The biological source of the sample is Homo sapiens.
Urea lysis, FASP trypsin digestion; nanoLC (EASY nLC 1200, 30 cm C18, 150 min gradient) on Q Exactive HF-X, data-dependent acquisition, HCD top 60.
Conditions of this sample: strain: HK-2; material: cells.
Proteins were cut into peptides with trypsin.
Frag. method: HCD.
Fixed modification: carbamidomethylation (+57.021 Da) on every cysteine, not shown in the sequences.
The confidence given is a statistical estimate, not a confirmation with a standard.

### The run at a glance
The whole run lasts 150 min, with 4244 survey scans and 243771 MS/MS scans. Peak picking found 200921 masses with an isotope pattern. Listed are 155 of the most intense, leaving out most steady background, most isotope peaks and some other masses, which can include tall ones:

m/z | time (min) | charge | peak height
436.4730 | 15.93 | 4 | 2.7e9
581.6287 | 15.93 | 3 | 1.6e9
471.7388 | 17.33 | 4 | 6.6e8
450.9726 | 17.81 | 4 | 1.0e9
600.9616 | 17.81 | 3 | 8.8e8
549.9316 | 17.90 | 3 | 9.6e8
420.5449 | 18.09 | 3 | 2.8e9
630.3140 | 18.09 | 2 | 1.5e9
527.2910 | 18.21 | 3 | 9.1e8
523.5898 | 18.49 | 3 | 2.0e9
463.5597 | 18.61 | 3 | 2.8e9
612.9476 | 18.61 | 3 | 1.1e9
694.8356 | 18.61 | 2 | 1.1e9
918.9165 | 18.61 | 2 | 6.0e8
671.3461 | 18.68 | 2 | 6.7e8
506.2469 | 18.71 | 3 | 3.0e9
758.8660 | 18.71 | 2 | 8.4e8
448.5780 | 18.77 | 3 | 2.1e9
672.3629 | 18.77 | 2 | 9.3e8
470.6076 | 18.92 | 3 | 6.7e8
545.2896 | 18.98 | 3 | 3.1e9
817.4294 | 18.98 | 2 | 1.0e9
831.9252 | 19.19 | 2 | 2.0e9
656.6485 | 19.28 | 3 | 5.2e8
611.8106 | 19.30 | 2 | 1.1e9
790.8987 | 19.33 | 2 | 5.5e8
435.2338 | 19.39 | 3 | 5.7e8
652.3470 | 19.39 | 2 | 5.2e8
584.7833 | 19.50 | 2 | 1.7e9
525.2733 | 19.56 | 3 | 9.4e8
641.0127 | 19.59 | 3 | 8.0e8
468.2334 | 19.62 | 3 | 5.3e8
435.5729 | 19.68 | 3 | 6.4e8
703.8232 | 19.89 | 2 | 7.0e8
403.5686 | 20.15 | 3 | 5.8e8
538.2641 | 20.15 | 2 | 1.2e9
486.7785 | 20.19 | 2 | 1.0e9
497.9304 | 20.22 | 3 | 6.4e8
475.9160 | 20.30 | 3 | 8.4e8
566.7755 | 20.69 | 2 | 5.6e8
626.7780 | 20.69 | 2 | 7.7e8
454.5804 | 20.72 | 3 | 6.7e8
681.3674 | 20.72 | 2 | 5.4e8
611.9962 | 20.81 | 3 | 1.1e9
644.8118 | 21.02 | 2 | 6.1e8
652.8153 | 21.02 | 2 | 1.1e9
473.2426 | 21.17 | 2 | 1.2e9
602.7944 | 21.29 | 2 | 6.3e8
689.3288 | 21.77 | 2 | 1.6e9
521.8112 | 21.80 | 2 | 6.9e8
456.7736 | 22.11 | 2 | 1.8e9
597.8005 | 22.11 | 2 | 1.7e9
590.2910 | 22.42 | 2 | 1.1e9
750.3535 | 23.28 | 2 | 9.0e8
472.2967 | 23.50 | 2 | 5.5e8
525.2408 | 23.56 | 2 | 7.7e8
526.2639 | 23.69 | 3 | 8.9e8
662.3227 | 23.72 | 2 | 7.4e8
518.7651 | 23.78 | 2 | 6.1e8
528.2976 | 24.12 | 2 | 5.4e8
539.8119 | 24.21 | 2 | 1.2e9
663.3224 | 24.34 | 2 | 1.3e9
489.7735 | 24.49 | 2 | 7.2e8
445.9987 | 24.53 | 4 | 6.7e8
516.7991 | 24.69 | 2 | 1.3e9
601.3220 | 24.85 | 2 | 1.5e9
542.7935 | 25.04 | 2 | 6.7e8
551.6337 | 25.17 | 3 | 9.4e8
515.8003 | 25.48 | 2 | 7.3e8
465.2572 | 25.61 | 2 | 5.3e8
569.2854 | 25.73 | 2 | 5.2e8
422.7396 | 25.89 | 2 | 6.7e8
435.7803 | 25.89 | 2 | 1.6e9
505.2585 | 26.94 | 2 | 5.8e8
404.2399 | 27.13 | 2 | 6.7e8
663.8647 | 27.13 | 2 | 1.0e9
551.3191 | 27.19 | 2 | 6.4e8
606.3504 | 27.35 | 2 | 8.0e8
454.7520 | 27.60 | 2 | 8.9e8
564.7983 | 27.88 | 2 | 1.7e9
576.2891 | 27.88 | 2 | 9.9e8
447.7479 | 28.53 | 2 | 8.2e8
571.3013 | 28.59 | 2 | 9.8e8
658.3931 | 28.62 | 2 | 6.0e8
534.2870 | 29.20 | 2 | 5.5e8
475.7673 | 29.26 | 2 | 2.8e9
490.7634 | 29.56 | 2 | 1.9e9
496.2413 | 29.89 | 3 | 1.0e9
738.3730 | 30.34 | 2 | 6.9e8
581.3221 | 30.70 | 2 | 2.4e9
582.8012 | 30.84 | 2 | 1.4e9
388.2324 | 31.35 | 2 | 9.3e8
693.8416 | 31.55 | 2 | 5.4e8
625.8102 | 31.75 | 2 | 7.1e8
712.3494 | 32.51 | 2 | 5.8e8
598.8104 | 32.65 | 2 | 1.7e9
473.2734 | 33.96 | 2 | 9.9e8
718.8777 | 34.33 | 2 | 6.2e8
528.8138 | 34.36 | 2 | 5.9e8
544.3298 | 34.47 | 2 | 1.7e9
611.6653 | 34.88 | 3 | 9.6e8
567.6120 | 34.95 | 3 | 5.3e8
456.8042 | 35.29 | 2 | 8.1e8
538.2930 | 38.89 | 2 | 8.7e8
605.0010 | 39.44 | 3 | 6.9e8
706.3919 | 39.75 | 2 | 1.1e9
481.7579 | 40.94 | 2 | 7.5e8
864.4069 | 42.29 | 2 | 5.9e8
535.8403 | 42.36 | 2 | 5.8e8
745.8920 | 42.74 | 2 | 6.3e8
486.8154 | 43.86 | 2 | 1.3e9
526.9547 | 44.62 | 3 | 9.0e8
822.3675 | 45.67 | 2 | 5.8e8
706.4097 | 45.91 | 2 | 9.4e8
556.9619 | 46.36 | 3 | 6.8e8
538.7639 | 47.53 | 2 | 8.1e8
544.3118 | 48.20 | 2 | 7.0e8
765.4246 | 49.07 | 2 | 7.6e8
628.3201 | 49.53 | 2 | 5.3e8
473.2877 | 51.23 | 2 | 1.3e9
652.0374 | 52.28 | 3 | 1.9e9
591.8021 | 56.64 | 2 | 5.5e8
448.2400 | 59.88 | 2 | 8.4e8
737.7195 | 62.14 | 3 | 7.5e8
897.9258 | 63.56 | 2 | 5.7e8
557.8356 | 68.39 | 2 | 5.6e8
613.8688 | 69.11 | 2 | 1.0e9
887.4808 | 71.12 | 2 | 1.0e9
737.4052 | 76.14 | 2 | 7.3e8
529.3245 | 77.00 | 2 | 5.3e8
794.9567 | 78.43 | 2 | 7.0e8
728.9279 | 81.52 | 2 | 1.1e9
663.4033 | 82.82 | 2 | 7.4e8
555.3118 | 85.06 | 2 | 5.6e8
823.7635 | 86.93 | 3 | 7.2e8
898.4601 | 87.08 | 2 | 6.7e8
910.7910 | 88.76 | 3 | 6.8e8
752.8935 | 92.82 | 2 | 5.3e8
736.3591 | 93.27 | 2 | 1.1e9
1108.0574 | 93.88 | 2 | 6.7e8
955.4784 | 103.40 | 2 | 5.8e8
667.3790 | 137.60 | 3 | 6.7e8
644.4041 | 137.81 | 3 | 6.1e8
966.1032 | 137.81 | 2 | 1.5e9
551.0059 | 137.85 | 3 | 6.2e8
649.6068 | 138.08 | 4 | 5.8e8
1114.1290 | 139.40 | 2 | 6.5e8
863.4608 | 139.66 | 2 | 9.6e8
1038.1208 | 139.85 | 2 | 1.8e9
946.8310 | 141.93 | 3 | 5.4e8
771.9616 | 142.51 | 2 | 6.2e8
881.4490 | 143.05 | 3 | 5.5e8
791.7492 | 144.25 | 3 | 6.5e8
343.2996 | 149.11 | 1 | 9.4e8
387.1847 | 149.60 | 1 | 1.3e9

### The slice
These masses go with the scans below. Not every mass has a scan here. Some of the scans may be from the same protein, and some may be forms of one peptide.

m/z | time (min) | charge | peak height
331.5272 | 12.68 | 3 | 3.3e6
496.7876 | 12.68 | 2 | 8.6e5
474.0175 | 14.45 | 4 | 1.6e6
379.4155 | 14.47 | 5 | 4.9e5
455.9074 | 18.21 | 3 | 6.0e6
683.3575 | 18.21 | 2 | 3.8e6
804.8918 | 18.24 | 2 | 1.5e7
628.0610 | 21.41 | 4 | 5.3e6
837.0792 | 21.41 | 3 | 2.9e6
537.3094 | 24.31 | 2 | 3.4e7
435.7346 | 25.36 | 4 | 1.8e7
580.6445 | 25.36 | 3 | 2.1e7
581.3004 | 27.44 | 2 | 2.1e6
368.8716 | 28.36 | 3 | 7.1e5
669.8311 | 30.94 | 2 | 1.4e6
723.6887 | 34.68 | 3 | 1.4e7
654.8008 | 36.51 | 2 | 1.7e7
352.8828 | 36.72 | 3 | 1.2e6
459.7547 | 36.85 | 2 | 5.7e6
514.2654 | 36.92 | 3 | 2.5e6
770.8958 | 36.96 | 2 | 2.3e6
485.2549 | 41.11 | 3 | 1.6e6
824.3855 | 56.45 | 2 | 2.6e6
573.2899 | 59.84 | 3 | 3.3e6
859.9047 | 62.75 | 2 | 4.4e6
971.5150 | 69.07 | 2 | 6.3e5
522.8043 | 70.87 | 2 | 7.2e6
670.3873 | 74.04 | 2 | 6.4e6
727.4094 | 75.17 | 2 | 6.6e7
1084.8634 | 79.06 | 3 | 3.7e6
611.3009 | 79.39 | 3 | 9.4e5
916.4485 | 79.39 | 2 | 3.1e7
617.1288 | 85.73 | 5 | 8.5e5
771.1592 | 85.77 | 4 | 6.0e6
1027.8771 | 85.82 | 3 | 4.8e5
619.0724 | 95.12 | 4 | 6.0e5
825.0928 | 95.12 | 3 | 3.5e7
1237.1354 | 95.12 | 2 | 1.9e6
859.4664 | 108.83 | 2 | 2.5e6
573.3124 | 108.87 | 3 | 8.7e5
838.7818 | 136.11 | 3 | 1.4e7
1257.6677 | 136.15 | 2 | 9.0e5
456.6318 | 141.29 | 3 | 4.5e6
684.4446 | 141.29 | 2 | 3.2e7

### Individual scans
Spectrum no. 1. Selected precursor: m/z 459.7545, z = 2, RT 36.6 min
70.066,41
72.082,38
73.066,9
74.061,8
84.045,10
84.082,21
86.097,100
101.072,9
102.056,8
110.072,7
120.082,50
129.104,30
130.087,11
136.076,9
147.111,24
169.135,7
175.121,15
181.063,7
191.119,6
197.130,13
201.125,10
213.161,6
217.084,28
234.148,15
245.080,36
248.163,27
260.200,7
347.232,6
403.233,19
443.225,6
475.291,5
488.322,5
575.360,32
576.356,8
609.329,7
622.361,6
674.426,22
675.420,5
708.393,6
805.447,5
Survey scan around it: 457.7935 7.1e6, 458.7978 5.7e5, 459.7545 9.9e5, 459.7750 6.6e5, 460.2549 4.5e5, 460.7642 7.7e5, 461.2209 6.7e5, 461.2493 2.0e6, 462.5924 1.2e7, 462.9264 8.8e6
Assignment: DEVSSLLR
Posterior probability: 0.98
From: T-complex protein 1 subunit theta (CCT8, P50990)
Peak assignments: y(1) +R 175.12; y(4) +SLL 488.32; y(5) +S 575.36; y(6) +V 674.43; b(2) +DE 245.08; a(2) 217.08; internal-SL 201.13; imm(V) 72.08; imm(E-H2O) 84.05; imm(L/I) 86.10; imm(E) 102.06

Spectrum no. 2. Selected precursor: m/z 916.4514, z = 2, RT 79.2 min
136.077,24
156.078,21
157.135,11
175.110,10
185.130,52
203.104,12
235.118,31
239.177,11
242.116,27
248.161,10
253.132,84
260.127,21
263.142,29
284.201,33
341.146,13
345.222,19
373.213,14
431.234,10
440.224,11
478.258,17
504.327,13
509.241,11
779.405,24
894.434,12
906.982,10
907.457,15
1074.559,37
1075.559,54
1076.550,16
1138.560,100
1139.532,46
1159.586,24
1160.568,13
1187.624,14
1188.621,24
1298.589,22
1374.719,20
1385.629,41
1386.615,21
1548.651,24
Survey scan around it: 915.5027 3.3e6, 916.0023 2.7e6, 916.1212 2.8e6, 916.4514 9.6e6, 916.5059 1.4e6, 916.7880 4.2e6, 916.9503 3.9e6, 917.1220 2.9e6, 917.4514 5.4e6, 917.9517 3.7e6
Assignment: IAVYSCPFDGMITETK
Posterior probability: 0.99
From: T-complex protein 1 subunit theta (CCT8, P50990)
Peak assignments: y(2) +TK 248.16; y(4) +TE 478.26; y(7) +GMI 779.41; y(8) +D 894.43; y(10) +PF 1138.56; y(11) +C 1298.59; y(12) +S 1385.63; b(2) +IA 185.13; b(3) +V 284.20; a(2) 157.14; imm(Y) 136.08

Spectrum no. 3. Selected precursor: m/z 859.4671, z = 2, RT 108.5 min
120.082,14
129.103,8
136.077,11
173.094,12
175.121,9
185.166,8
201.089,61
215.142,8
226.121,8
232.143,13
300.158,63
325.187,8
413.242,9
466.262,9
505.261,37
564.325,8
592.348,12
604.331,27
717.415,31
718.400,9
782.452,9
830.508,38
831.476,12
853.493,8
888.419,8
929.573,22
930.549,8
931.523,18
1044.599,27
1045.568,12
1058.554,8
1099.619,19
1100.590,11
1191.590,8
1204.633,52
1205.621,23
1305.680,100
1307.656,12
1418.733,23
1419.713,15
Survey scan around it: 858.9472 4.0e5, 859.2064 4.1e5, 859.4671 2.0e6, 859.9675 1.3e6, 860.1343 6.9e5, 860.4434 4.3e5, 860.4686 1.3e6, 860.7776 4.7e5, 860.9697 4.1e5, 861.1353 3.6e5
Assignment: AEVITCDVLLVCIGR
Posterior probability: 0.99
From: Dihydrolipoyl dehydrogenase, mitochondrial (DLD, P09622)
Peak assignments: y(1) +R 175.12; y(2) +G 232.14; y(4) +CI 505.26; y(5) +V 604.33; y(6) +L 717.42; y(7) +L 830.51; y(8) +V 929.57; y(9) +D 1044.60; y(10) +C 1204.63; y(11) +T 1305.68; b(2) +AE 201.09; b(3) +V 300.16; b(4) +I 413.24; b(8) 888.42; a(2) 173.09; internal-IT 215.14

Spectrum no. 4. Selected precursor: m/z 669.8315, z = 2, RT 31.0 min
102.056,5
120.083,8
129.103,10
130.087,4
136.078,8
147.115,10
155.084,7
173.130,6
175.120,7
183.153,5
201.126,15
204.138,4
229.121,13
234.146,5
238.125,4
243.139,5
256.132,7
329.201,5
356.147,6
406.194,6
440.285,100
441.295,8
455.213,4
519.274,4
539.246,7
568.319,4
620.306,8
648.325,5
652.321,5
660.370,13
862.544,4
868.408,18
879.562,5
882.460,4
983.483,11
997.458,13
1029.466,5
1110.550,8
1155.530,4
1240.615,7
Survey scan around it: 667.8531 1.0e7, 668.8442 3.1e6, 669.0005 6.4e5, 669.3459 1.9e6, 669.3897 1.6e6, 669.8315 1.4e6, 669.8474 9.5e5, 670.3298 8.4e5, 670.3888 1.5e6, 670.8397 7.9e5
Assignment: EVIEGYEIACR
Posterior probability: 0.99
From: T-complex protein 1 subunit theta (CCT8, P50990)
Peak assignments: y(1) +R 175.12; y(3) +AC 406.19; y(4) +I 519.27; y(5) +E 648.33; y(7) +GY 868.41; y(8) +E 997.46; y(9) +I 1110.55; b(2) +EV 229.12; a(1) 102.06; a(2) 201.13; imm(Y) 136.08

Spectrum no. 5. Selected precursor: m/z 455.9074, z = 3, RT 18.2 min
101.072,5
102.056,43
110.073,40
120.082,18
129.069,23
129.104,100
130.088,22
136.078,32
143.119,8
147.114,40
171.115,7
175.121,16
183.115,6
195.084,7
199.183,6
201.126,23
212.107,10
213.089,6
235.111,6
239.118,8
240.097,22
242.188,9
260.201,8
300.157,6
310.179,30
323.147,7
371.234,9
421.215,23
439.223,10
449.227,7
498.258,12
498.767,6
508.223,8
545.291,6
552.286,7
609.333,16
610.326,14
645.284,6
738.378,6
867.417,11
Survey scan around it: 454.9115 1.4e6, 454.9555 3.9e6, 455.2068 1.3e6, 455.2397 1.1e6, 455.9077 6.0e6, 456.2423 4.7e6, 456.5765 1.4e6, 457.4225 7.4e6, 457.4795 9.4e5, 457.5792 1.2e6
Assignment: EQLKEEGIEYK
Posterior probability: 0.99
From: Dihydrolipoyl dehydrogenase, mitochondrial (DLD, P09622)
Peak assignments: y(1) +K 147.11; y(2) +Y 310.18; y(3) +E 439.22; y(5) +GI 609.33; y(6) +E 738.38; y(7) +E 867.42; y(8)++ +K 498.26; y(1)-H2O 129.10; y(1)-NH3 130.09; y(3)-H2O 421.22; b(2)-H2O 240.10; b(5)-H2O 610.33; a(1) 102.06; internal-GI-CO 143.12; internal-GI 171.12; internal-LK 242.19; internal-EGI 300.16; internal-LKE 371.23; imm(Q) 101.07; imm(Y) 136.08

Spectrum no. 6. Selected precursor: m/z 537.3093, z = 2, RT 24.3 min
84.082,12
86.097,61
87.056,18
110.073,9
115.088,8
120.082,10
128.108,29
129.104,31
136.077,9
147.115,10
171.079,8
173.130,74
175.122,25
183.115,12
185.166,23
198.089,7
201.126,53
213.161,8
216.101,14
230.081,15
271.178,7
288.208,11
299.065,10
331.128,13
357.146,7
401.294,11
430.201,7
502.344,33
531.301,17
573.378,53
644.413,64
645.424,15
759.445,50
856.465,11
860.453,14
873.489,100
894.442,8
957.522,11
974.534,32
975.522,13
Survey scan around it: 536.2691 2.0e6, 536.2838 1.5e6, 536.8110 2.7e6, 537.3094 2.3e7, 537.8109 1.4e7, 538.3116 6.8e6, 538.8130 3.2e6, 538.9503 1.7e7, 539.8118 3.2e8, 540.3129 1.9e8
Assignment: VTNDAATILR
Posterior probability: 0.99
From: T-complex protein 1 subunit theta (CCT8, P50990)
Peak assignments: y(1) +R 175.12; y(2) +L 288.21; y(3) +I 401.29; y(4) +T 502.34; y(5) +A 573.38; y(6) +A 644.41; y(7) +D 759.45; y(8) +N 873.49; y(9) +T 974.53; b(2) +VT 201.13; b(4) +ND 430.20; y(2)-NH3 271.18; y(8)-NH3 856.47; y(9)-NH3 957.52; b(2)-H2O 183.12; a(2) 173.13; internal-TN-H2O 198.09; internal-TN 216.10; internal-ND 230.08; internal-TND 331.13; imm(L/I) 86.10; imm(N) 87.06

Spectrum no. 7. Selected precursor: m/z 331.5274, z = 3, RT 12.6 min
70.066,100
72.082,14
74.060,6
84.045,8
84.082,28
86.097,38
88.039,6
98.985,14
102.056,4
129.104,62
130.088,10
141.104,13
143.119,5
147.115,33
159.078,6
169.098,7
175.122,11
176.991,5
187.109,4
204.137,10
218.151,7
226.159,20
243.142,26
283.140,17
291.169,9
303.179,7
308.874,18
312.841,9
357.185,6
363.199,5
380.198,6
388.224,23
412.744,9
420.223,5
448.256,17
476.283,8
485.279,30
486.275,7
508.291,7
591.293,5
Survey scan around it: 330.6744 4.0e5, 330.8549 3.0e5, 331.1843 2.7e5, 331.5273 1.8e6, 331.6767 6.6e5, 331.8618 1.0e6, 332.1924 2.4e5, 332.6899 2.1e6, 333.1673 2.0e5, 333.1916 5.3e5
Assignment: PAGGPKPPSGK
Posterior probability: 0.99
From: T-complex protein 1 subunit theta (CCT8, P50990)
Peak assignments: y(1) +K 147.12; y(1)++ 74.06; y(2) +G 204.14; y(3) +S 291.17; y(4) +P 388.22; y(5) +P 485.28; y(5)++ 243.14; y(9)++ 412.74; y(10)++ +A 448.26; b(2) +PA 169.10; b(4) +GG 283.14; b(5) +P 380.20; b(6) +K 508.29; b(7)++ +P 303.18; y(1)-H2O 129.10; y(1)-NH3 130.09; y(2)-NH3 187.11; a(2) 141.10; internal-PK 226.16; imm(P) 70.07; imm(K-NH3) 84.08

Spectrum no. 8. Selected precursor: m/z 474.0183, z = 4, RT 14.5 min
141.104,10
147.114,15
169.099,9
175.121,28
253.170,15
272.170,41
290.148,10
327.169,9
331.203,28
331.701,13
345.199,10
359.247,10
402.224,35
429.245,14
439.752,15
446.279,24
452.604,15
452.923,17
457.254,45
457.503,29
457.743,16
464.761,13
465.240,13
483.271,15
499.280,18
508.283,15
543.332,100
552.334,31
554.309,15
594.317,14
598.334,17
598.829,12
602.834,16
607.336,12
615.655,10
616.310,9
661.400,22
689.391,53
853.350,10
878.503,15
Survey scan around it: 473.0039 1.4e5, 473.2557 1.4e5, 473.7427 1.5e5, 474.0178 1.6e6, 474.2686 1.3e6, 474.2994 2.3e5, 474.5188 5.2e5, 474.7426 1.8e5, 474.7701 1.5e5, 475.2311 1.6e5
Assignment: IRPGQHPAASPTHPSAIR
Posterior probability: 0.99
From: Kinesin-1 heavy chain (KIF5B, P33176)
Peak assignments: y(1) +R 175.12; y(3) +AI 359.25; y(4) +S 446.28; y(5) +P 543.33; y(5)++ 272.17; y(8) +PTH 878.50; y(8)++ 439.75; y(9)++ +S 483.27; y(11)++ +AA 554.31; y(12)++ +P 602.83; y(12)+++ 402.22; b(5) 552.33; b(6) +H 689.39; b(6)++ 345.20; b(8)++ +PA 429.25; b(9)++ +A 464.76; b(10)++ +S 508.28; b(12)++ +PT 607.34; y(6)-H2O++ 331.70; y(12)-NH3++ 594.32; b(2)-NH3 253.17; b(10)-H2O++ 499.28; b(12)-H2O++ 598.33; b(12)-NH3++ 598.83; a(6) 661.40; internal-PA-CO 141.10; internal-PA 169.10; internal-PAAS 327.17

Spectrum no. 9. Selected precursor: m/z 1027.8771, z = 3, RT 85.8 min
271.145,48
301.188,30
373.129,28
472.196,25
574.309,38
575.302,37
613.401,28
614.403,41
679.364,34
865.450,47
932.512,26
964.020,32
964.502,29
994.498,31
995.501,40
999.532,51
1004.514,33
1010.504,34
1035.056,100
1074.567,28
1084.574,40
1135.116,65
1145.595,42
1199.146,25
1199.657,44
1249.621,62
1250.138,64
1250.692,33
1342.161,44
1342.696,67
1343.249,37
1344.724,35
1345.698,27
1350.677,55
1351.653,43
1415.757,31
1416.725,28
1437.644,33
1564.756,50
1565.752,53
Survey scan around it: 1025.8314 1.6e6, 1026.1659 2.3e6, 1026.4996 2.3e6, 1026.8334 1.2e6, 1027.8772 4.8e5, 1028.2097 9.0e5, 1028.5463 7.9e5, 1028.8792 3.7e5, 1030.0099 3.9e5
Assignment: GAAAQGQTQTVAAQAQALAAQAAAAAHAAQAHR
Posterior probability: 0.90
From: Phosphatidylinositol 4-kinase type 2-alpha (PI4K2A, Q9BTU6)
Peak assignments: y(11) 1074.57; y(12) +A 1145.60; y(14) +AQ 1344.72; y(15) +A 1415.76; y(20)++ 964.02; y(21)++ +A 999.53; y(22)++ +A 1035.06; y(23)++ +V 1084.57; y(24)++ +T 1135.12; y(25)++ +Q 1199.15; b(4) 271.15; b(11)-H2O 995.50; y(25)++ isotope 1199.66

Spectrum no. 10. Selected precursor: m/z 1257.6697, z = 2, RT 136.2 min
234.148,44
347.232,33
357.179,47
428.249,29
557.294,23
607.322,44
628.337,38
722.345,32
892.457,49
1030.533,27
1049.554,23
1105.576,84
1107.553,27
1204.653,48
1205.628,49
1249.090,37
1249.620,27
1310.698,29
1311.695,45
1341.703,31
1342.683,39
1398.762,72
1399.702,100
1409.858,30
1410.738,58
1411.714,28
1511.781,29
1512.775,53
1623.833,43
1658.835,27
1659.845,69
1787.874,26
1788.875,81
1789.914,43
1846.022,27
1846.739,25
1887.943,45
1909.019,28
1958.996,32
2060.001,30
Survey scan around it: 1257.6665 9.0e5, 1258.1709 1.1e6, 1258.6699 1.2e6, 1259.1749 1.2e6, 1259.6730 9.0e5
Assignment: LGADVTAVEFLGHVGGVGIDMEISK
Posterior probability: 0.99
From: Dihydrolipoyl dehydrogenase, mitochondrial (DLD, P09622)
Peak assignments: y(2) +SK 234.15; y(3) +I 347.23; y(5) +ME 607.32; y(6) +D 722.35; y(8) +GI 892.46; y(11) +GGV 1105.58; y(12) +V 1204.65; y(13) +H 1341.70; y(15) +LG 1511.78; y(16) +F 1658.84; y(17) +E 1787.87; b(4) 357.18; b(6) +VT 557.29; b(7) +A 628.34; b(13) 1310.70; y(10)-H2O 1030.53; b(13) isotope 1311.70; y(15) isotope 1512.78

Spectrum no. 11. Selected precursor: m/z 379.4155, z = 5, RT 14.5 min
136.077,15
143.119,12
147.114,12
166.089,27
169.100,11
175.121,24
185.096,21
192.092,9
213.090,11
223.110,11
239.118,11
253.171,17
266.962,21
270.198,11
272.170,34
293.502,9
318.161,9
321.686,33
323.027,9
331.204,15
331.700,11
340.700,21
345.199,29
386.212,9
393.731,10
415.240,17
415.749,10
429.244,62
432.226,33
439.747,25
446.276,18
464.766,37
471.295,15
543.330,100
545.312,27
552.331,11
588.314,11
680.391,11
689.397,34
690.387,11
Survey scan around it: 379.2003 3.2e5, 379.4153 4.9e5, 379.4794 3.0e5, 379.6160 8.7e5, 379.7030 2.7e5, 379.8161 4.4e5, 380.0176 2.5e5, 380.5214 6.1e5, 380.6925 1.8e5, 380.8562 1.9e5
The same neutral mass as scan 8, in a different charge state and at about the same time. Recurring here: scan 8's b(6)++, b(8)++, b(9)++, y(1), y(4), y(5), y(5)++ and y(8)++.
Assignment: IRPGQHPAASPTHPSAIR
Posterior probability: 0.99
From: Kinesin-1 heavy chain (KIF5B, P33176)
Peak assignments: y(1) +R 175.12; y(4) +SAI 446.28; y(5) +P 543.33; y(5)++ 272.17; y(6) +H 680.39; y(6)++ 340.70; y(8)++ +PT 439.75; y(8)+++ 293.50; b(2) +IR 270.20; b(5) +PGQ 552.33; b(6) +H 689.40; b(6)++ 345.20; b(7)++ +P 393.73; b(8)++ +A 429.24; b(9)++ +A 464.77; b(2)-NH3 253.17; internal-PA 169.10; internal-SP 185.10; internal-TH 239.12

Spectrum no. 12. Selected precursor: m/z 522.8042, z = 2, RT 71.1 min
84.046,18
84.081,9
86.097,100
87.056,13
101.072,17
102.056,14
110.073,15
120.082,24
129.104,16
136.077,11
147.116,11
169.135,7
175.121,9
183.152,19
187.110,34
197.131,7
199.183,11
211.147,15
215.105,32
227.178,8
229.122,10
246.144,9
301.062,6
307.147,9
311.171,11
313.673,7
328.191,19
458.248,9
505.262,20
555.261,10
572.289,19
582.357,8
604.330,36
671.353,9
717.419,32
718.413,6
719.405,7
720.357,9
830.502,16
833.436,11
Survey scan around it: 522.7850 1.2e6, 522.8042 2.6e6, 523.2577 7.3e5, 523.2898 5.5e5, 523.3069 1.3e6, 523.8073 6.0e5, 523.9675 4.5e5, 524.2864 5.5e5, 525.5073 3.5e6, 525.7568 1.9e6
Against scan 3, this peptide measures about 673.33 Da lighter. Recurring here: scan 3's y(1), y(4), y(5), y(6) and y(7).
Assignment: DVLLVCIGR
Posterior probability: 0.99
From: Dihydrolipoyl dehydrogenase, mitochondrial (DLD, P09622)
Peak assignments: y(1) +R 175.12; y(4) +CIG 505.26; y(5) +V 604.33; y(6) +L 717.42; y(7) +L 830.50; b(2) +DV 215.11; b(3) +L 328.19; a(2) 187.11; internal-LL-CO 199.18; internal-LL 227.18; imm(L/I) 86.10

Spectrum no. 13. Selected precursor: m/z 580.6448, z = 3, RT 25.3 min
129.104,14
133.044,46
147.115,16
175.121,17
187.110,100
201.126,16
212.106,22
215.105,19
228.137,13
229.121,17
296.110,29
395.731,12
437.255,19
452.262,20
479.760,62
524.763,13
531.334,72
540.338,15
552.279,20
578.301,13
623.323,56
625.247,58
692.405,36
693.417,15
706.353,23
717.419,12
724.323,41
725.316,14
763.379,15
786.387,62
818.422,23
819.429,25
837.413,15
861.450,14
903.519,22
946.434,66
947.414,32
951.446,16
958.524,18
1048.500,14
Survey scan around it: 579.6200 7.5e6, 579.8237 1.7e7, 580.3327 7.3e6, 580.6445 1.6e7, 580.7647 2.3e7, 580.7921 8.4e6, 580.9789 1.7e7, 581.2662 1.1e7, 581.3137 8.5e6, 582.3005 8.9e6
Assignment: KAHEILPNLVCCSAK
Posterior probability: 0.90
From: T-complex protein 1 subunit theta (CCT8, P50990)
Peak assignments: y(1) +K 147.12; y(5) 625.25; y(6) +V 724.32; y(7) +L 837.41; y(8) +N 951.45; y(9) +P 1048.50; y(9)++ 524.76; b(6) 692.41; b(8) +PN 903.52; b(8)++ 452.26; y(1)-H2O 129.10; y(2)-NH3 201.13; imm(C(cam)) 133.04

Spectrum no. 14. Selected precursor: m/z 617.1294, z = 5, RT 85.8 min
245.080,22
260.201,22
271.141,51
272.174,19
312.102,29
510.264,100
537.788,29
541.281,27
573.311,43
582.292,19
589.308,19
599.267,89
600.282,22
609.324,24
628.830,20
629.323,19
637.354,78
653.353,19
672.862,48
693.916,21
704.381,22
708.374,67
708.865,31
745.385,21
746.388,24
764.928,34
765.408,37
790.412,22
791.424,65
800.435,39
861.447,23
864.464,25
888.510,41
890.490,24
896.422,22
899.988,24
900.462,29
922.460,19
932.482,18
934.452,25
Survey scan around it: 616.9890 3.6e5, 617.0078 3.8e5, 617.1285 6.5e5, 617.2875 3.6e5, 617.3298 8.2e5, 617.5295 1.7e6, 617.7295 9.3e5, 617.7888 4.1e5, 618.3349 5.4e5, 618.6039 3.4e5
Assignment: GAAAQGQTQTVAAQAQALAAQAAAAAHAAQAHR
Posterior probability: 0.90
From: Phosphatidylinositol 4-kinase type 2-alpha (PI4K2A, Q9BTU6)
Peak assignments: y(6) 653.35; y(7) +H 790.41; y(8) +A 861.45; y(9) +A 932.48; y(11)++ +AA 537.79; y(12)++ +A 573.31; y(14)++ +AQ 672.86; y(15)++ +A 708.37; y(16)++ +L 764.93; y(17)++ +A 800.44; y(18)++ +Q 864.46; y(19)++ +A 899.99; b(4) 271.14; y(13)-NH3++ 628.83; b(10)-H2O 896.42

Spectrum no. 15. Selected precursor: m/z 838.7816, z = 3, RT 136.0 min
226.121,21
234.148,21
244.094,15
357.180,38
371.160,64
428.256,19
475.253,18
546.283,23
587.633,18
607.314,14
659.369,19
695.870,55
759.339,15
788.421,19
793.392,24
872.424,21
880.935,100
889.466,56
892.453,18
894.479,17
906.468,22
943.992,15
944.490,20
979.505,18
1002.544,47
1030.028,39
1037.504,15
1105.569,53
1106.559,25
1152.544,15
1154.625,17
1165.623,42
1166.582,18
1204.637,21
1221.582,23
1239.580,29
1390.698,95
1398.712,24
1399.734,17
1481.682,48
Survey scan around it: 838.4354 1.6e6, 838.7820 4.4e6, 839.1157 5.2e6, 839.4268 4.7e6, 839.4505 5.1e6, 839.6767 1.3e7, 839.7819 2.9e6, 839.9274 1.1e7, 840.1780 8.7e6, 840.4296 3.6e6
Same neutral mass as scan 10, at another charge and at about the same time. Recurring here: that scan's b(4), y(2), y(5), y(8), y(11) and y(12).
Assignment: LGADVTAVEFLGHVGGVGIDMEISK
Posterior probability: 0.90
From: Dihydrolipoyl dehydrogenase, mitochondrial (DLD, P09622)
Peak assignments: y(2) +SK 234.15; y(5) +MEI 607.31; y(8) +GID 892.45; y(11) +GGV 1105.57; y(12) +V 1204.64; y(14) +GH 1398.71; y(18)++ 943.99; y(19)++ +A 979.51; y(20)++ +T 1030.03; b(4) 357.18; internal-GAD 244.09; y(18)++ isotope 944.49

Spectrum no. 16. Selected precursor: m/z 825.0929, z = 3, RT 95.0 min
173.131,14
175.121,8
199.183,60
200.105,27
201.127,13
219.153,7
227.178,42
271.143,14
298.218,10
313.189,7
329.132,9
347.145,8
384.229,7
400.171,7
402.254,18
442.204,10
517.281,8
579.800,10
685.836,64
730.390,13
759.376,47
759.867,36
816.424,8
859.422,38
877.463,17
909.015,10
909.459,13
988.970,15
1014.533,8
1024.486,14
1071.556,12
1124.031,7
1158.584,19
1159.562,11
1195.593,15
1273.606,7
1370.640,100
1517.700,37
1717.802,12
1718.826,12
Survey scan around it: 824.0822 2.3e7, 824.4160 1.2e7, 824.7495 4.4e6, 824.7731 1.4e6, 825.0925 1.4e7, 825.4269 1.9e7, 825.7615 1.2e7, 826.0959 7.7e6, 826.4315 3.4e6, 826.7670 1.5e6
Assignment: LIAQACVSIFPDSGHFNVDNIR
Posterior probability: 0.99
From: T-complex protein 1 subunit theta (CCT8, P50990)
Peak assignments: y(1) +R 175.12; y(3) +NI 402.25; y(4) +D 517.28; y(6) +NV 730.39; y(7) +F 877.46; y(8) +H 1014.53; y(9) +G 1071.56; y(10) +S 1158.58; y(10)++ 579.80; y(11) +D 1273.61; y(12) +P 1370.64; y(12)++ 685.84; y(13) +F 1517.70; y(13)++ 759.38; y(15) +SI 1717.80; y(15)++ 859.42; y(17)++ +CV 988.97; y(18)++ +A 1024.49; y(20)++ +AQ 1124.03; b(2) +LI 227.18; b(3) +A 298.22; a(2) 199.18; internal-SI-CO 173.13; internal-AQ 200.11; internal-SI 201.13; internal-AQA 271.14; internal-IAQ 313.19; internal-CVS-H2O 329.13; internal-CVS 347.15; internal-IAQA 384.23

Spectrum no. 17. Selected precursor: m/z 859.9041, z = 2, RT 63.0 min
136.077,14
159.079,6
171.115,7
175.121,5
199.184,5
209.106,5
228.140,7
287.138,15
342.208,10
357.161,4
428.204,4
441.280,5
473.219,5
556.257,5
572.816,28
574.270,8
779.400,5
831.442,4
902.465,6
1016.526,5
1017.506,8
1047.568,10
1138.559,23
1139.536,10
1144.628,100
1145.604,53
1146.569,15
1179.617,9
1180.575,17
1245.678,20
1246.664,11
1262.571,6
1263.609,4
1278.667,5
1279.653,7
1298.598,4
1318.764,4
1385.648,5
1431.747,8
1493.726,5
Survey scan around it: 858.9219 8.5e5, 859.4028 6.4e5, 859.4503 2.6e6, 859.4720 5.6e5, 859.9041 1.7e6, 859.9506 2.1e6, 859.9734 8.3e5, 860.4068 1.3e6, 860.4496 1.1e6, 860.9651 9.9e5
Against scan 2, this peptide measures about 113.09 Da lighter. Shared peaks include scan 2's y(7), y(10) and y(11).
Assignment: AVYSCPFDGMITETK
Posterior probability: 0.65
From: T-complex protein 1 subunit theta (CCT8, P50990), if the peptide is right
Peak assignments: y(7) 779.40; y(10) +PFD 1138.56; y(11) +C 1298.60; b(2) +AV 171.12; imm(Y) 136.08

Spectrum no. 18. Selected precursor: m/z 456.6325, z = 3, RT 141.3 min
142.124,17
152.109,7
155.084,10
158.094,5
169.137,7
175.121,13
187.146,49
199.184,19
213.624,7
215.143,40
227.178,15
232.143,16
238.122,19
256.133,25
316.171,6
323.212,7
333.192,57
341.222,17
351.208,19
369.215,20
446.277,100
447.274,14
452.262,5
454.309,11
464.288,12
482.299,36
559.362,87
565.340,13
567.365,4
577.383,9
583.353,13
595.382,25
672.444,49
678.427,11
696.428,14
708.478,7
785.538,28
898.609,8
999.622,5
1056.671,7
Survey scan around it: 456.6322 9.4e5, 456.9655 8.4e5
Assignment: ITPGTILIILTGR
Posterior probability: 0.99
From: Large ribosomal subunit protein eL6 (RPL6, Q02878)
Peak assignments: y(1) +R 175.12; y(2) +G 232.14; y(3) +T 333.19; y(4) +L 446.28; y(5) +I 559.36; y(6) +I 672.44; y(7) +L 785.54; y(8) +I 898.61; y(10) +GT 1056.67; y(11)++ +P 577.38; b(2) +IT 215.14; b(4) +PG 369.22; b(6) +TI 583.35; b(7) +L 696.43; y(1)-NH3 158.09; y(3)-NH3 316.17; b(4)-H2O 351.21; b(5)-H2O 452.26; b(6)-H2O 565.34; b(7)-H2O 678.43; a(2) 187.15; a(4) 341.22; internal-PG 155.08; internal-IL-CO 199.18; internal-IL 227.18; internal-TPG-H2O 238.12; internal-TPG 256.13; internal-PGTIL 482.30

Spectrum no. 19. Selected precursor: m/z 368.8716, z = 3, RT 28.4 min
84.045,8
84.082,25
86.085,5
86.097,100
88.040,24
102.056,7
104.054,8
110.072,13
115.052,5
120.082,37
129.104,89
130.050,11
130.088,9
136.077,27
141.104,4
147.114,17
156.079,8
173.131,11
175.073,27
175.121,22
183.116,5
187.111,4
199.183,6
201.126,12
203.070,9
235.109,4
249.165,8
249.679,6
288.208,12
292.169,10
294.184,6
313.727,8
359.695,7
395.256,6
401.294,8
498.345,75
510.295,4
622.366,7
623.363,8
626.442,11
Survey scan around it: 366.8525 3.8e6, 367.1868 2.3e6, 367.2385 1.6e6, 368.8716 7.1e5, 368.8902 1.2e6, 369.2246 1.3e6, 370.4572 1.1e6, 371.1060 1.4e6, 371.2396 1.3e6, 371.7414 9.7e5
Assignment: SSVLHGMVFK
Posterior probability: 0.45
From: T-complex protein 1 subunit theta (CCT8, P50990), if the peptide is right
Peak assignments: y(1) +K 147.11; y(2) +F 294.18; y(6)++ 359.70; b(2) +SS 175.07; y(1)-H2O 129.10; y(1)-NH3 130.09; imm(K-NH3) 84.08; imm(L/I) 86.10; imm(M) 104.05; imm(H) 110.07; imm(F) 120.08

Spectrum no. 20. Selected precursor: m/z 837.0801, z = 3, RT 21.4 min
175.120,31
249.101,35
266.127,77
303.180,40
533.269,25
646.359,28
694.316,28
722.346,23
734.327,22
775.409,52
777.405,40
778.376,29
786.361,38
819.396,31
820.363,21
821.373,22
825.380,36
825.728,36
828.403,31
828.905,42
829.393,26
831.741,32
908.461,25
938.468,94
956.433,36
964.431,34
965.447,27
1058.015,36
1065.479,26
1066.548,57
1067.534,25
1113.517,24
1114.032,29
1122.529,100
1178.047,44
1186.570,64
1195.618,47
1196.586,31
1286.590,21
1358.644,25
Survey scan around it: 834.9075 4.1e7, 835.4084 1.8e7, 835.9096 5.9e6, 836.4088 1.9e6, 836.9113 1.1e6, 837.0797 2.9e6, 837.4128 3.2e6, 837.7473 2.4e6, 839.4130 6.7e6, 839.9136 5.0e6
Assignment: HQEGEIFDTEKEKYEITEQR
Posterior probability: 0.99
From: Large ribosomal subunit protein eL6 (RPL6, Q02878)
Peak assignments: y(1) +R 175.12; y(2) +Q 303.18; y(4) +TE 533.27; y(5) +I 646.36; y(6) +E 775.41; y(7) +Y 938.47; y(8) +K 1066.55; y(9) +E 1195.62; y(12)++ +TEK 777.41; y(14)++ +FD 908.46; y(17)++ +GEI 1058.02; y(18)++ +E 1122.53; y(19)++ +Q 1186.57; b(2) +HQ 266.13; b(6) 694.32; b(8) +FD 956.43; b(13)++ 786.36; y(18)-H2O++ 1113.52; y(18)-NH3++ 1114.03; y(19)-NH3++ 1178.05; b(2)-NH3 249.10

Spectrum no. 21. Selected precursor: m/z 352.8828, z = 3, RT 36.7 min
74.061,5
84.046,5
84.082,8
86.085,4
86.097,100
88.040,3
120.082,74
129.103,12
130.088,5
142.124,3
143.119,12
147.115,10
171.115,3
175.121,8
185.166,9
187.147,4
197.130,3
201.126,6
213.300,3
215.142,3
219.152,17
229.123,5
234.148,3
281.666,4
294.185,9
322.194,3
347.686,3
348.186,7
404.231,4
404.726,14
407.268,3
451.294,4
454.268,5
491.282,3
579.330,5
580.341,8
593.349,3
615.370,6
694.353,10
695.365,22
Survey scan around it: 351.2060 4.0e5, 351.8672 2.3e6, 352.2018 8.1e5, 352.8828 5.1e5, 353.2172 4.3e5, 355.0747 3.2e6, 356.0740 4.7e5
Assignment: LTGGIAHLFK
Posterior probability: 0.65
From: Dihydrolipoyl dehydrogenase, mitochondrial (DLD, P09622), if the peptide is right
Peak assignments: y(1) +K 147.12; y(1)++ 74.06; y(2) +F 294.19; y(3) +L 407.27; y(5) +AH 615.37; b(2) +LT 215.14; y(1)-H2O 129.10; y(1)-NH3 130.09; b(2)-H2O 197.13; a(2) 187.15; internal-GI-CO 143.12; internal-GI 171.12; internal-IAH 322.19; imm(K-NH3) 84.08; imm(L/I) 86.10; imm(F) 120.08

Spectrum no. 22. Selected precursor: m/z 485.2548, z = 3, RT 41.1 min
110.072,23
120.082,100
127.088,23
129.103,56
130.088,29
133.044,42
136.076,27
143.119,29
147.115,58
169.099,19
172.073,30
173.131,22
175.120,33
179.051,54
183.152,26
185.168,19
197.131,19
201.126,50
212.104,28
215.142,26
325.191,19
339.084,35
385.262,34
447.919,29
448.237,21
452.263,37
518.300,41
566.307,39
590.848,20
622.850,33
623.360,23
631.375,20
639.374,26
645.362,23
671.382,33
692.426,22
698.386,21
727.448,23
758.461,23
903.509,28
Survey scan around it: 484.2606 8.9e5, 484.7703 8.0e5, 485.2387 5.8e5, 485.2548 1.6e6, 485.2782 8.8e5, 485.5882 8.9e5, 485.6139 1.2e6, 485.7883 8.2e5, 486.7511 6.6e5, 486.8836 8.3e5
Compared with scan 13, the neutral mass is about 286.17 Da lighter. Shared peaks include scan 13's b(8) and b(8)++. Shifted by that mass: scan 13's y(5) to 339.08 (y(2) here).
Assignment: KAHEILPNLVCC
Posterior probability: 0.50
From: T-complex protein 1 subunit theta (CCT8, P50990), if the peptide is right
Peak assignments: y(1) +C 179.05; y(2) +C 339.08; b(8) 903.51; b(8)++ 452.26; b(4)-H2O 448.24; imm(H) 110.07; imm(C(cam)) 133.04

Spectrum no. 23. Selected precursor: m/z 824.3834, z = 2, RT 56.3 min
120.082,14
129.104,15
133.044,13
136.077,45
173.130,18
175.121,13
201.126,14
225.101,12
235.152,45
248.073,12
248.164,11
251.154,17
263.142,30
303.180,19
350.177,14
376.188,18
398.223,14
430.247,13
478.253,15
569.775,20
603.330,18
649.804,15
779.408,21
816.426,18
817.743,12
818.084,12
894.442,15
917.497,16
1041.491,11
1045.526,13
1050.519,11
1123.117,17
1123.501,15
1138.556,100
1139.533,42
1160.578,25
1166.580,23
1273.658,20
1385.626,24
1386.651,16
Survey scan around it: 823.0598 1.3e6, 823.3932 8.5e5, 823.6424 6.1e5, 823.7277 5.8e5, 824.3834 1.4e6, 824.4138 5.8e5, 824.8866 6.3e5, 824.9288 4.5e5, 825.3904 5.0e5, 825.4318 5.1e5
Against scan 2, this peptide measures about 184.14 Da lighter. Recurring here: scan 2's y(2), y(4), y(7), y(8), y(10) and y(12).
Assignment: VYSCPFDGMITETK
Posterior probability: 0.99
From: T-complex protein 1 subunit theta (CCT8, P50990)
Peak assignments: y(2) +TK 248.16; y(4) +TE 478.25; y(7) +GMI 779.41; y(8) +D 894.44; y(9) +F 1041.49; y(10) +P 1138.56; y(10)++ 569.78; y(11)++ +C 649.80; y(12) +S 1385.63; b(2) +VY 263.14; b(3) +S 350.18; y(1)-H2O 129.10; imm(F) 120.08; imm(C(cam)) 133.04; imm(Y) 136.08

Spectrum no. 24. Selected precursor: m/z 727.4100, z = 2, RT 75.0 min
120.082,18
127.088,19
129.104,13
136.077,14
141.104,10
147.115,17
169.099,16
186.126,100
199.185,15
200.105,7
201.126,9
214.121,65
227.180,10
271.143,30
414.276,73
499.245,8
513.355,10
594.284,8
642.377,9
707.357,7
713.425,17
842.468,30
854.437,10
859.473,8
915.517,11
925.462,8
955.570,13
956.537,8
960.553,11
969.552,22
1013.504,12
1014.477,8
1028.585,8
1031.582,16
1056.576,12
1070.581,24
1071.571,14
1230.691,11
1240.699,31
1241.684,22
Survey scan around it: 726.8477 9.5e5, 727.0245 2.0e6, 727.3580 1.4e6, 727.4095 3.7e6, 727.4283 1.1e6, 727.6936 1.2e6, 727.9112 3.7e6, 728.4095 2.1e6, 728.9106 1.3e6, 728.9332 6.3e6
Assignment: NVGLDIEAEVPAVK
Posterior probability: 0.99
From: T-complex protein 1 subunit theta (CCT8, P50990)
Peak assignments: y(1) +K 147.12; y(4) +PAV 414.28; y(6) +EV 642.38; y(7) +A 713.43; y(8) +E 842.47; y(10) +DI 1070.58; y(12) +GL 1240.70; b(2) +NV 214.12; b(3) +G 271.14; y(1)-H2O 129.10; a(2) 186.13; internal-PA-CO 141.10; internal-PA 169.10

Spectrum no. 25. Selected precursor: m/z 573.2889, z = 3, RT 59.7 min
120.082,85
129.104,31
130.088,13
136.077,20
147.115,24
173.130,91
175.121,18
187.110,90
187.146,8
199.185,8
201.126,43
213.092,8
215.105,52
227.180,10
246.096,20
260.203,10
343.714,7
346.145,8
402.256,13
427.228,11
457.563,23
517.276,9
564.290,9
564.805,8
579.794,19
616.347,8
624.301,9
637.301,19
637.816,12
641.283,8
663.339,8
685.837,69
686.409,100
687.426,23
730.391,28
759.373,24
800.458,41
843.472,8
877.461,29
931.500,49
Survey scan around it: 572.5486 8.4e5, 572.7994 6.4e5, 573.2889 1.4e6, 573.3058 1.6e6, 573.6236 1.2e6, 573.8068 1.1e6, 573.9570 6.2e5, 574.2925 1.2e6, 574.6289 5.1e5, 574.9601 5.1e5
Compared with scan 16, the neutral mass is about 755.41 Da lighter. Shared peaks include that scan's y(1), y(3), y(4), y(6), y(7), y(10)++, y(12)++ and y(13)++.
Assignment: SIFPDSGHFNVDNIR
Posterior probability: 0.99
From: T-complex protein 1 subunit theta (CCT8, P50990)
Peak assignments: y(1) +R 175.12; y(3) +NI 402.26; y(4) +D 517.28; y(5) +V 616.35; y(6) +N 730.39; y(7) +F 877.46; y(10)++ +SGH 579.79; y(11)++ +D 637.30; y(12)++ +P 685.84; y(13)++ +F 759.37; b(2) +SI 201.13; a(2) 173.13; internal-VD-CO 187.11; internal-VD 215.11; imm(F) 120.08

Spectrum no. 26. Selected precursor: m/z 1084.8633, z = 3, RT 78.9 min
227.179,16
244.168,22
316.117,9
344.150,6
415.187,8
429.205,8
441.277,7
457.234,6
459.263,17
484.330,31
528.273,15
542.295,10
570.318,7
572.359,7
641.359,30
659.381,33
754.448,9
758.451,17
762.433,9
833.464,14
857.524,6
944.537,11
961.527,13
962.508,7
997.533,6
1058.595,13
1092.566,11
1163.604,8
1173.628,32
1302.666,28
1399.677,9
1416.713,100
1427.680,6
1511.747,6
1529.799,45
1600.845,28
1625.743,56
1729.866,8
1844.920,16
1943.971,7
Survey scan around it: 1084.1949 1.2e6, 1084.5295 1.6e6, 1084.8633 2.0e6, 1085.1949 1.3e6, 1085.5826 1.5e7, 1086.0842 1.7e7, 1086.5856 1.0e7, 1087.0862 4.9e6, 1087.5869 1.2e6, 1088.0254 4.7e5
Assignment: ALLNN[+0.9840]SHYYHM[+15.9949]AHGKDFASRGIEMSEVR via the M+2 peak
Posterior probability: 0.15
Close rivals: ALLN[+0.9840]NSHYYHM[+15.9949]AHGKDFASRGIEMSEVR via the M+2 peak, 0.10; ALLNNSHYYHMAHGKDFASRGIEM[+15.9949]SEVR via the M+3 peak, 0.05
From: Dihydrolipoyl dehydrogenase, mitochondrial (DLD, P09622), if the peptide is right
Peak assignments (first sequence): y(10) 1163.60

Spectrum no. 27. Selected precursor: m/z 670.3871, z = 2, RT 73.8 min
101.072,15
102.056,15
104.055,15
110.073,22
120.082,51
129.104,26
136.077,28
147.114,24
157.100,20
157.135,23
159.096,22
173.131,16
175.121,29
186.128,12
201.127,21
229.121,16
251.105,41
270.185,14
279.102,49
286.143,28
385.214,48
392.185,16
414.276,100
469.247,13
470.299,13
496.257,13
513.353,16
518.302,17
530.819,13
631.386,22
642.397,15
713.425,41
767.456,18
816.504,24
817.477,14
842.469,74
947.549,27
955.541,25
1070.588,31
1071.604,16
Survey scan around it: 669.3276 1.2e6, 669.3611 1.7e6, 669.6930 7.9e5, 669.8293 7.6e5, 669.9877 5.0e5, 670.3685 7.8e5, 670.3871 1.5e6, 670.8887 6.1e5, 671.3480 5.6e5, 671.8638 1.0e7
Against scan 24, the neutral mass is about 114.05 Da lighter. Recurring here: scan 24's y(1), y(4), y(7), y(8) and y(10). Shifted by that mass: scan 24's b(3) to 157.10 (b(2) here).
Assignment: VGLDIEAEVPAVK
Posterior probability: 0.99
From: T-complex protein 1 subunit theta (CCT8, P50990)
Peak assignments: y(1) +K 147.11; y(4) +PAV 414.28; y(5) +V 513.35; y(6) +E 642.40; y(7) +A 713.43; y(8) +E 842.47; y(9) +I 955.54; y(10) +D 1070.59; b(2) +VG 157.10; b(3) +L 270.19; b(4) +D 385.21; a(2) 129.10; internal-GLD 286.14; imm(E) 102.06

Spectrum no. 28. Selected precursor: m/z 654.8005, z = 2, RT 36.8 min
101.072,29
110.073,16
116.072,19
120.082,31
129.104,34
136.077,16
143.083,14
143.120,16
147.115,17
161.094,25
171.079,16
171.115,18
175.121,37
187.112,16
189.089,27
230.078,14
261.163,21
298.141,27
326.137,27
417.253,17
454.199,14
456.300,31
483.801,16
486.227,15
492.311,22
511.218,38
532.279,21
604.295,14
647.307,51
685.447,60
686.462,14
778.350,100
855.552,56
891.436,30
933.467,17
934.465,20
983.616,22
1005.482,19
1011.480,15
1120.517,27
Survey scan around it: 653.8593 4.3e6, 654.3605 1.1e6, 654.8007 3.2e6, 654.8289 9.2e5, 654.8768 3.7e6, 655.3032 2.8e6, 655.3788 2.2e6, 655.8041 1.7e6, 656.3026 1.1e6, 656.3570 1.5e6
Assignment: STDNLMDDIER
Posterior probability: 0.99
From: T-complex protein 1 subunit theta (CCT8, P50990)
Peak assignments: y(1) +R 175.12; y(3) +IE 417.25; y(4) +D 532.28; y(5) +D 647.31; y(6) +M 778.35; y(7) +L 891.44; y(8) +N 1005.48; y(9) +D 1120.52; b(2) +ST 189.09; b(2)-H2O 171.08; a(2) 161.09

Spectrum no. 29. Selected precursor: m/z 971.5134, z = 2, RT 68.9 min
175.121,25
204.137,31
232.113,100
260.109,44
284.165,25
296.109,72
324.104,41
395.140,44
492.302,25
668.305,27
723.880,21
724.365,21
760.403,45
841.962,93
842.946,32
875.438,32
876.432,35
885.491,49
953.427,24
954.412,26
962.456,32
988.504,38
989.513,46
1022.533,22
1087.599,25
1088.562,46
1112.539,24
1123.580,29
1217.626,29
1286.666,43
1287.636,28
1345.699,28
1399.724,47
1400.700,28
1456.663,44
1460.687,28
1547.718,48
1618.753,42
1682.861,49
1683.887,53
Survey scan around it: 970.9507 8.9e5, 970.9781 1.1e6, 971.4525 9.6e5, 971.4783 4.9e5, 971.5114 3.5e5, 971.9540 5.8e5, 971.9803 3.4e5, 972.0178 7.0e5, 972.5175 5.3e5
Assignment: CVPSVIYTHPEVAWVGK
Posterior probability: 0.60
From: Dihydrolipoyl dehydrogenase, mitochondrial (DLD, P09622), if the peptide is right
Peak assignments: y(2) +GK 204.14; y(8) 885.49; y(9) +H 1022.53; y(10) +T 1123.58; y(11) +Y 1286.67; y(12) +I 1399.72; y(15) +PSV 1682.86; y(15)++ 841.96; b(2) +CV 260.11; a(2) 232.11; internal-VPS 284.17

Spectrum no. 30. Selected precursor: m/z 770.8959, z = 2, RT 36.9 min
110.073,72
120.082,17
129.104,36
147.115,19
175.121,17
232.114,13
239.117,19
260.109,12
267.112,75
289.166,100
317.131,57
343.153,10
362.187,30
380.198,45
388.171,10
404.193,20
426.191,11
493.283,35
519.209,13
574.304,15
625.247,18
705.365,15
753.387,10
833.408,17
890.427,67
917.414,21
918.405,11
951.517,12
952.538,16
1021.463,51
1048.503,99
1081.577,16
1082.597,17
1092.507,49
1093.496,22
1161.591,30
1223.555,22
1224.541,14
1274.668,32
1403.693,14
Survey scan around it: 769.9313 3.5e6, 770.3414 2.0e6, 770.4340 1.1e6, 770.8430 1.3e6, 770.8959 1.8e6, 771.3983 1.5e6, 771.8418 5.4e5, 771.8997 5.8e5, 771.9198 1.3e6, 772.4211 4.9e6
Relative to scan 13, the neutral mass is about 199.14 Da lighter. Shared peaks include that scan's y(1), y(5) and y(9).
Assignment: HEILPNLVCCSAK
Posterior probability: 0.99
From: T-complex protein 1 subunit theta (CCT8, P50990)
Peak assignments: y(1) +K 147.12; y(5) 625.25; y(9) 1048.50; y(10) +L 1161.59; y(11) +I 1274.67; b(2) +HE 267.11; b(3) +I 380.20; b(4) +L 493.28; y(1)-H2O 129.10; b(3)-H2O 362.19; a(2) 239.12; internal-VC-CO 232.11; internal-VC 260.11; imm(H) 110.07

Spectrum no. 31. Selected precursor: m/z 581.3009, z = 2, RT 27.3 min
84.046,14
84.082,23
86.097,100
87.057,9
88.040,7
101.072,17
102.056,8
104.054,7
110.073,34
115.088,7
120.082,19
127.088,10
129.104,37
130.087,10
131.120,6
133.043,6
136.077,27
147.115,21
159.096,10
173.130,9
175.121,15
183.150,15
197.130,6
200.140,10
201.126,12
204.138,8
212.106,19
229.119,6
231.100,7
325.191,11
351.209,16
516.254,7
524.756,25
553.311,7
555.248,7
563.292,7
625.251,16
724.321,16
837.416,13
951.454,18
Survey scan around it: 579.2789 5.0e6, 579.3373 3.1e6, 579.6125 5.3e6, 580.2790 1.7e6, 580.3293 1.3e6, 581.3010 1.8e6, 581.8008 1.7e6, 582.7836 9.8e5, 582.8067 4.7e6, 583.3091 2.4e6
Compared with scan 13, this peptide measures about 578.33 Da lighter. Recurring here: scan 13's y(1), y(5), y(6), y(8) and y(9)++. Moved by the same mass: that scan's b(8) to 325.19 (b(3) here).
Assignment: LPNLVCCSAK
Posterior probability: 0.99
From: T-complex protein 1 subunit theta (CCT8, P50990)
Peak assignments: y(1) +K 147.12; y(5) 625.25; y(6) +V 724.32; y(8) +NL 951.45; y(9)++ +P 524.76; b(3) +LPN 325.19; y(1)-H2O 129.10; y(1)-NH3 130.09; y(2)-H2O 200.14; y(2)-NH3 201.13; a(2) 183.15; imm(K-NH3) 84.08; imm(L/I) 86.10; imm(N) 87.06; imm(C(cam)) 133.04

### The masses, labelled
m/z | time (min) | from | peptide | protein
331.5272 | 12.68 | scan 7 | PAGGPKPPSGK | CCT8
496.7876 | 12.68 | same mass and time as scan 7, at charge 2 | PAGGPKPPSGK | CCT8
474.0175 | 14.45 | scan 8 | IRPGQHPAASPTHPSAIR | KIF5B
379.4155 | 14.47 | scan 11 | IRPGQHPAASPTHPSAIR | KIF5B
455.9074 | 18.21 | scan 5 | EQLKEEGIEYK | DLD
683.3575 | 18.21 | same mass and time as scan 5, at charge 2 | EQLKEEGIEYK | DLD
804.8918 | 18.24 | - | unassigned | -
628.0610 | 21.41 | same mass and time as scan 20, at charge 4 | HQEGEIFDTEKEKYEITEQR | RPL6
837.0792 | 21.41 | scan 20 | HQEGEIFDTEKEKYEITEQR | RPL6
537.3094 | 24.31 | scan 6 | VTNDAATILR | CCT8
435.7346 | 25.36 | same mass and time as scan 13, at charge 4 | KAHEILPNLVCCSAK | CCT8
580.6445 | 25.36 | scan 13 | KAHEILPNLVCCSAK | CCT8
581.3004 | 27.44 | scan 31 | LPNLVCCSAK | CCT8
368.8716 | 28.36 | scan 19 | SSVLHGMVFK (only a guess) | CCT8, if the peptide is right
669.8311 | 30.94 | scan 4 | EVIEGYEIACR | CCT8
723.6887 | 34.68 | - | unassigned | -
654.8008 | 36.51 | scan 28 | STDNLMDDIER | CCT8
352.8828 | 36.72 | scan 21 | LTGGIAHLFK (uncertain) | DLD, if the peptide is right
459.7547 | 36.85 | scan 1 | DEVSSLLR | CCT8
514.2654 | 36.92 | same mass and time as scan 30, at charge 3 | HEILPNLVCCSAK | CCT8
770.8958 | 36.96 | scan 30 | HEILPNLVCCSAK | CCT8
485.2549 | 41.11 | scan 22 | KAHEILPNLVCC (uncertain) | CCT8, if the peptide is right
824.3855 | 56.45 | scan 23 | VYSCPFDGMITETK | CCT8
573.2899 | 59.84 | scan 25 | SIFPDSGHFNVDNIR | CCT8
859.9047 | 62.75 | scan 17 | AVYSCPFDGMITETK (uncertain) | CCT8, if the peptide is right
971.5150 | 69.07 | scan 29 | CVPSVIYTHPEVAWVGK (uncertain) | DLD, if the peptide is right
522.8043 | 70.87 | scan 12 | DVLLVCIGR | DLD
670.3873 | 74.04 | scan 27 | VGLDIEAEVPAVK | CCT8
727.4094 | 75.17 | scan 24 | NVGLDIEAEVPAVK | CCT8
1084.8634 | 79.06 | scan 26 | ALLNN[+0.9840]SHYYHM[+15.9949]AHGKDFASRGIEMSEVR via the M+2 peak (only a guess) | DLD, if the peptide is right
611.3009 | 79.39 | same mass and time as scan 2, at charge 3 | IAVYSCPFDGMITETK | CCT8
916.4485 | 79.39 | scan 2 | IAVYSCPFDGMITETK | CCT8
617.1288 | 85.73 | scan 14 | GAAAQGQTQTVAAQAQALAAQAAAAAHAAQAHR | PI4K2A
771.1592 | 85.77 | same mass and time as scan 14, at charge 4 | GAAAQGQTQTVAAQAQALAAQAAAAAHAAQAHR | PI4K2A
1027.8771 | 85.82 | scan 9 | GAAAQGQTQTVAAQAQALAAQAAAAAHAAQAHR | PI4K2A
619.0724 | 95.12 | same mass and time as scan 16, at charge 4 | LIAQACVSIFPDSGHFNVDNIR | CCT8
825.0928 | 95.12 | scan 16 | LIAQACVSIFPDSGHFNVDNIR | CCT8
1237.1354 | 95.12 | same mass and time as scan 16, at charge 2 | LIAQACVSIFPDSGHFNVDNIR | CCT8
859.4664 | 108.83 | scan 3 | AEVITCDVLLVCIGR | DLD
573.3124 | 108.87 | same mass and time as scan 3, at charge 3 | AEVITCDVLLVCIGR | DLD
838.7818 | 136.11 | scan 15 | LGADVTAVEFLGHVGGVGIDMEISK | DLD
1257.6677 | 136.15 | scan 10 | LGADVTAVEFLGHVGGVGIDMEISK | DLD
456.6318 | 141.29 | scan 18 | ITPGTILIILTGR | RPL6
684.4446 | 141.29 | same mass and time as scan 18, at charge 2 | ITPGTILIILTGR | RPL6

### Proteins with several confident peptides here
- Scans 1, 2, 4, 6, 7, 13, 16, 23, 24, 25, 27, 28, 30 and 31: 14 peptides of T-complex protein 1 subunit theta (CCT8, P50990). These scans cover residues 65-74, 127-152, 158-165, 182-203, 239-254, 380-390, 477-490 and 529-539 of its 548 residues. Scans 17, 19 and 22 may belong here too.
- Scans 3, 5, 10, 12 and 15: 4 peptides of Dihydrolipoyl dehydrogenase, mitochondrial (DLD, P09622). These scans cover residues 235-259, 301-315 and 407-417 of its 509 residues. Scans 21, 26 and 29 may belong here too.
- Scans 18 and 20: 2 peptides of Large ribosomal subunit protein eL6 (RPL6, Q02878). These scans cover residues 144-156 and 227-246 of its 288 residues.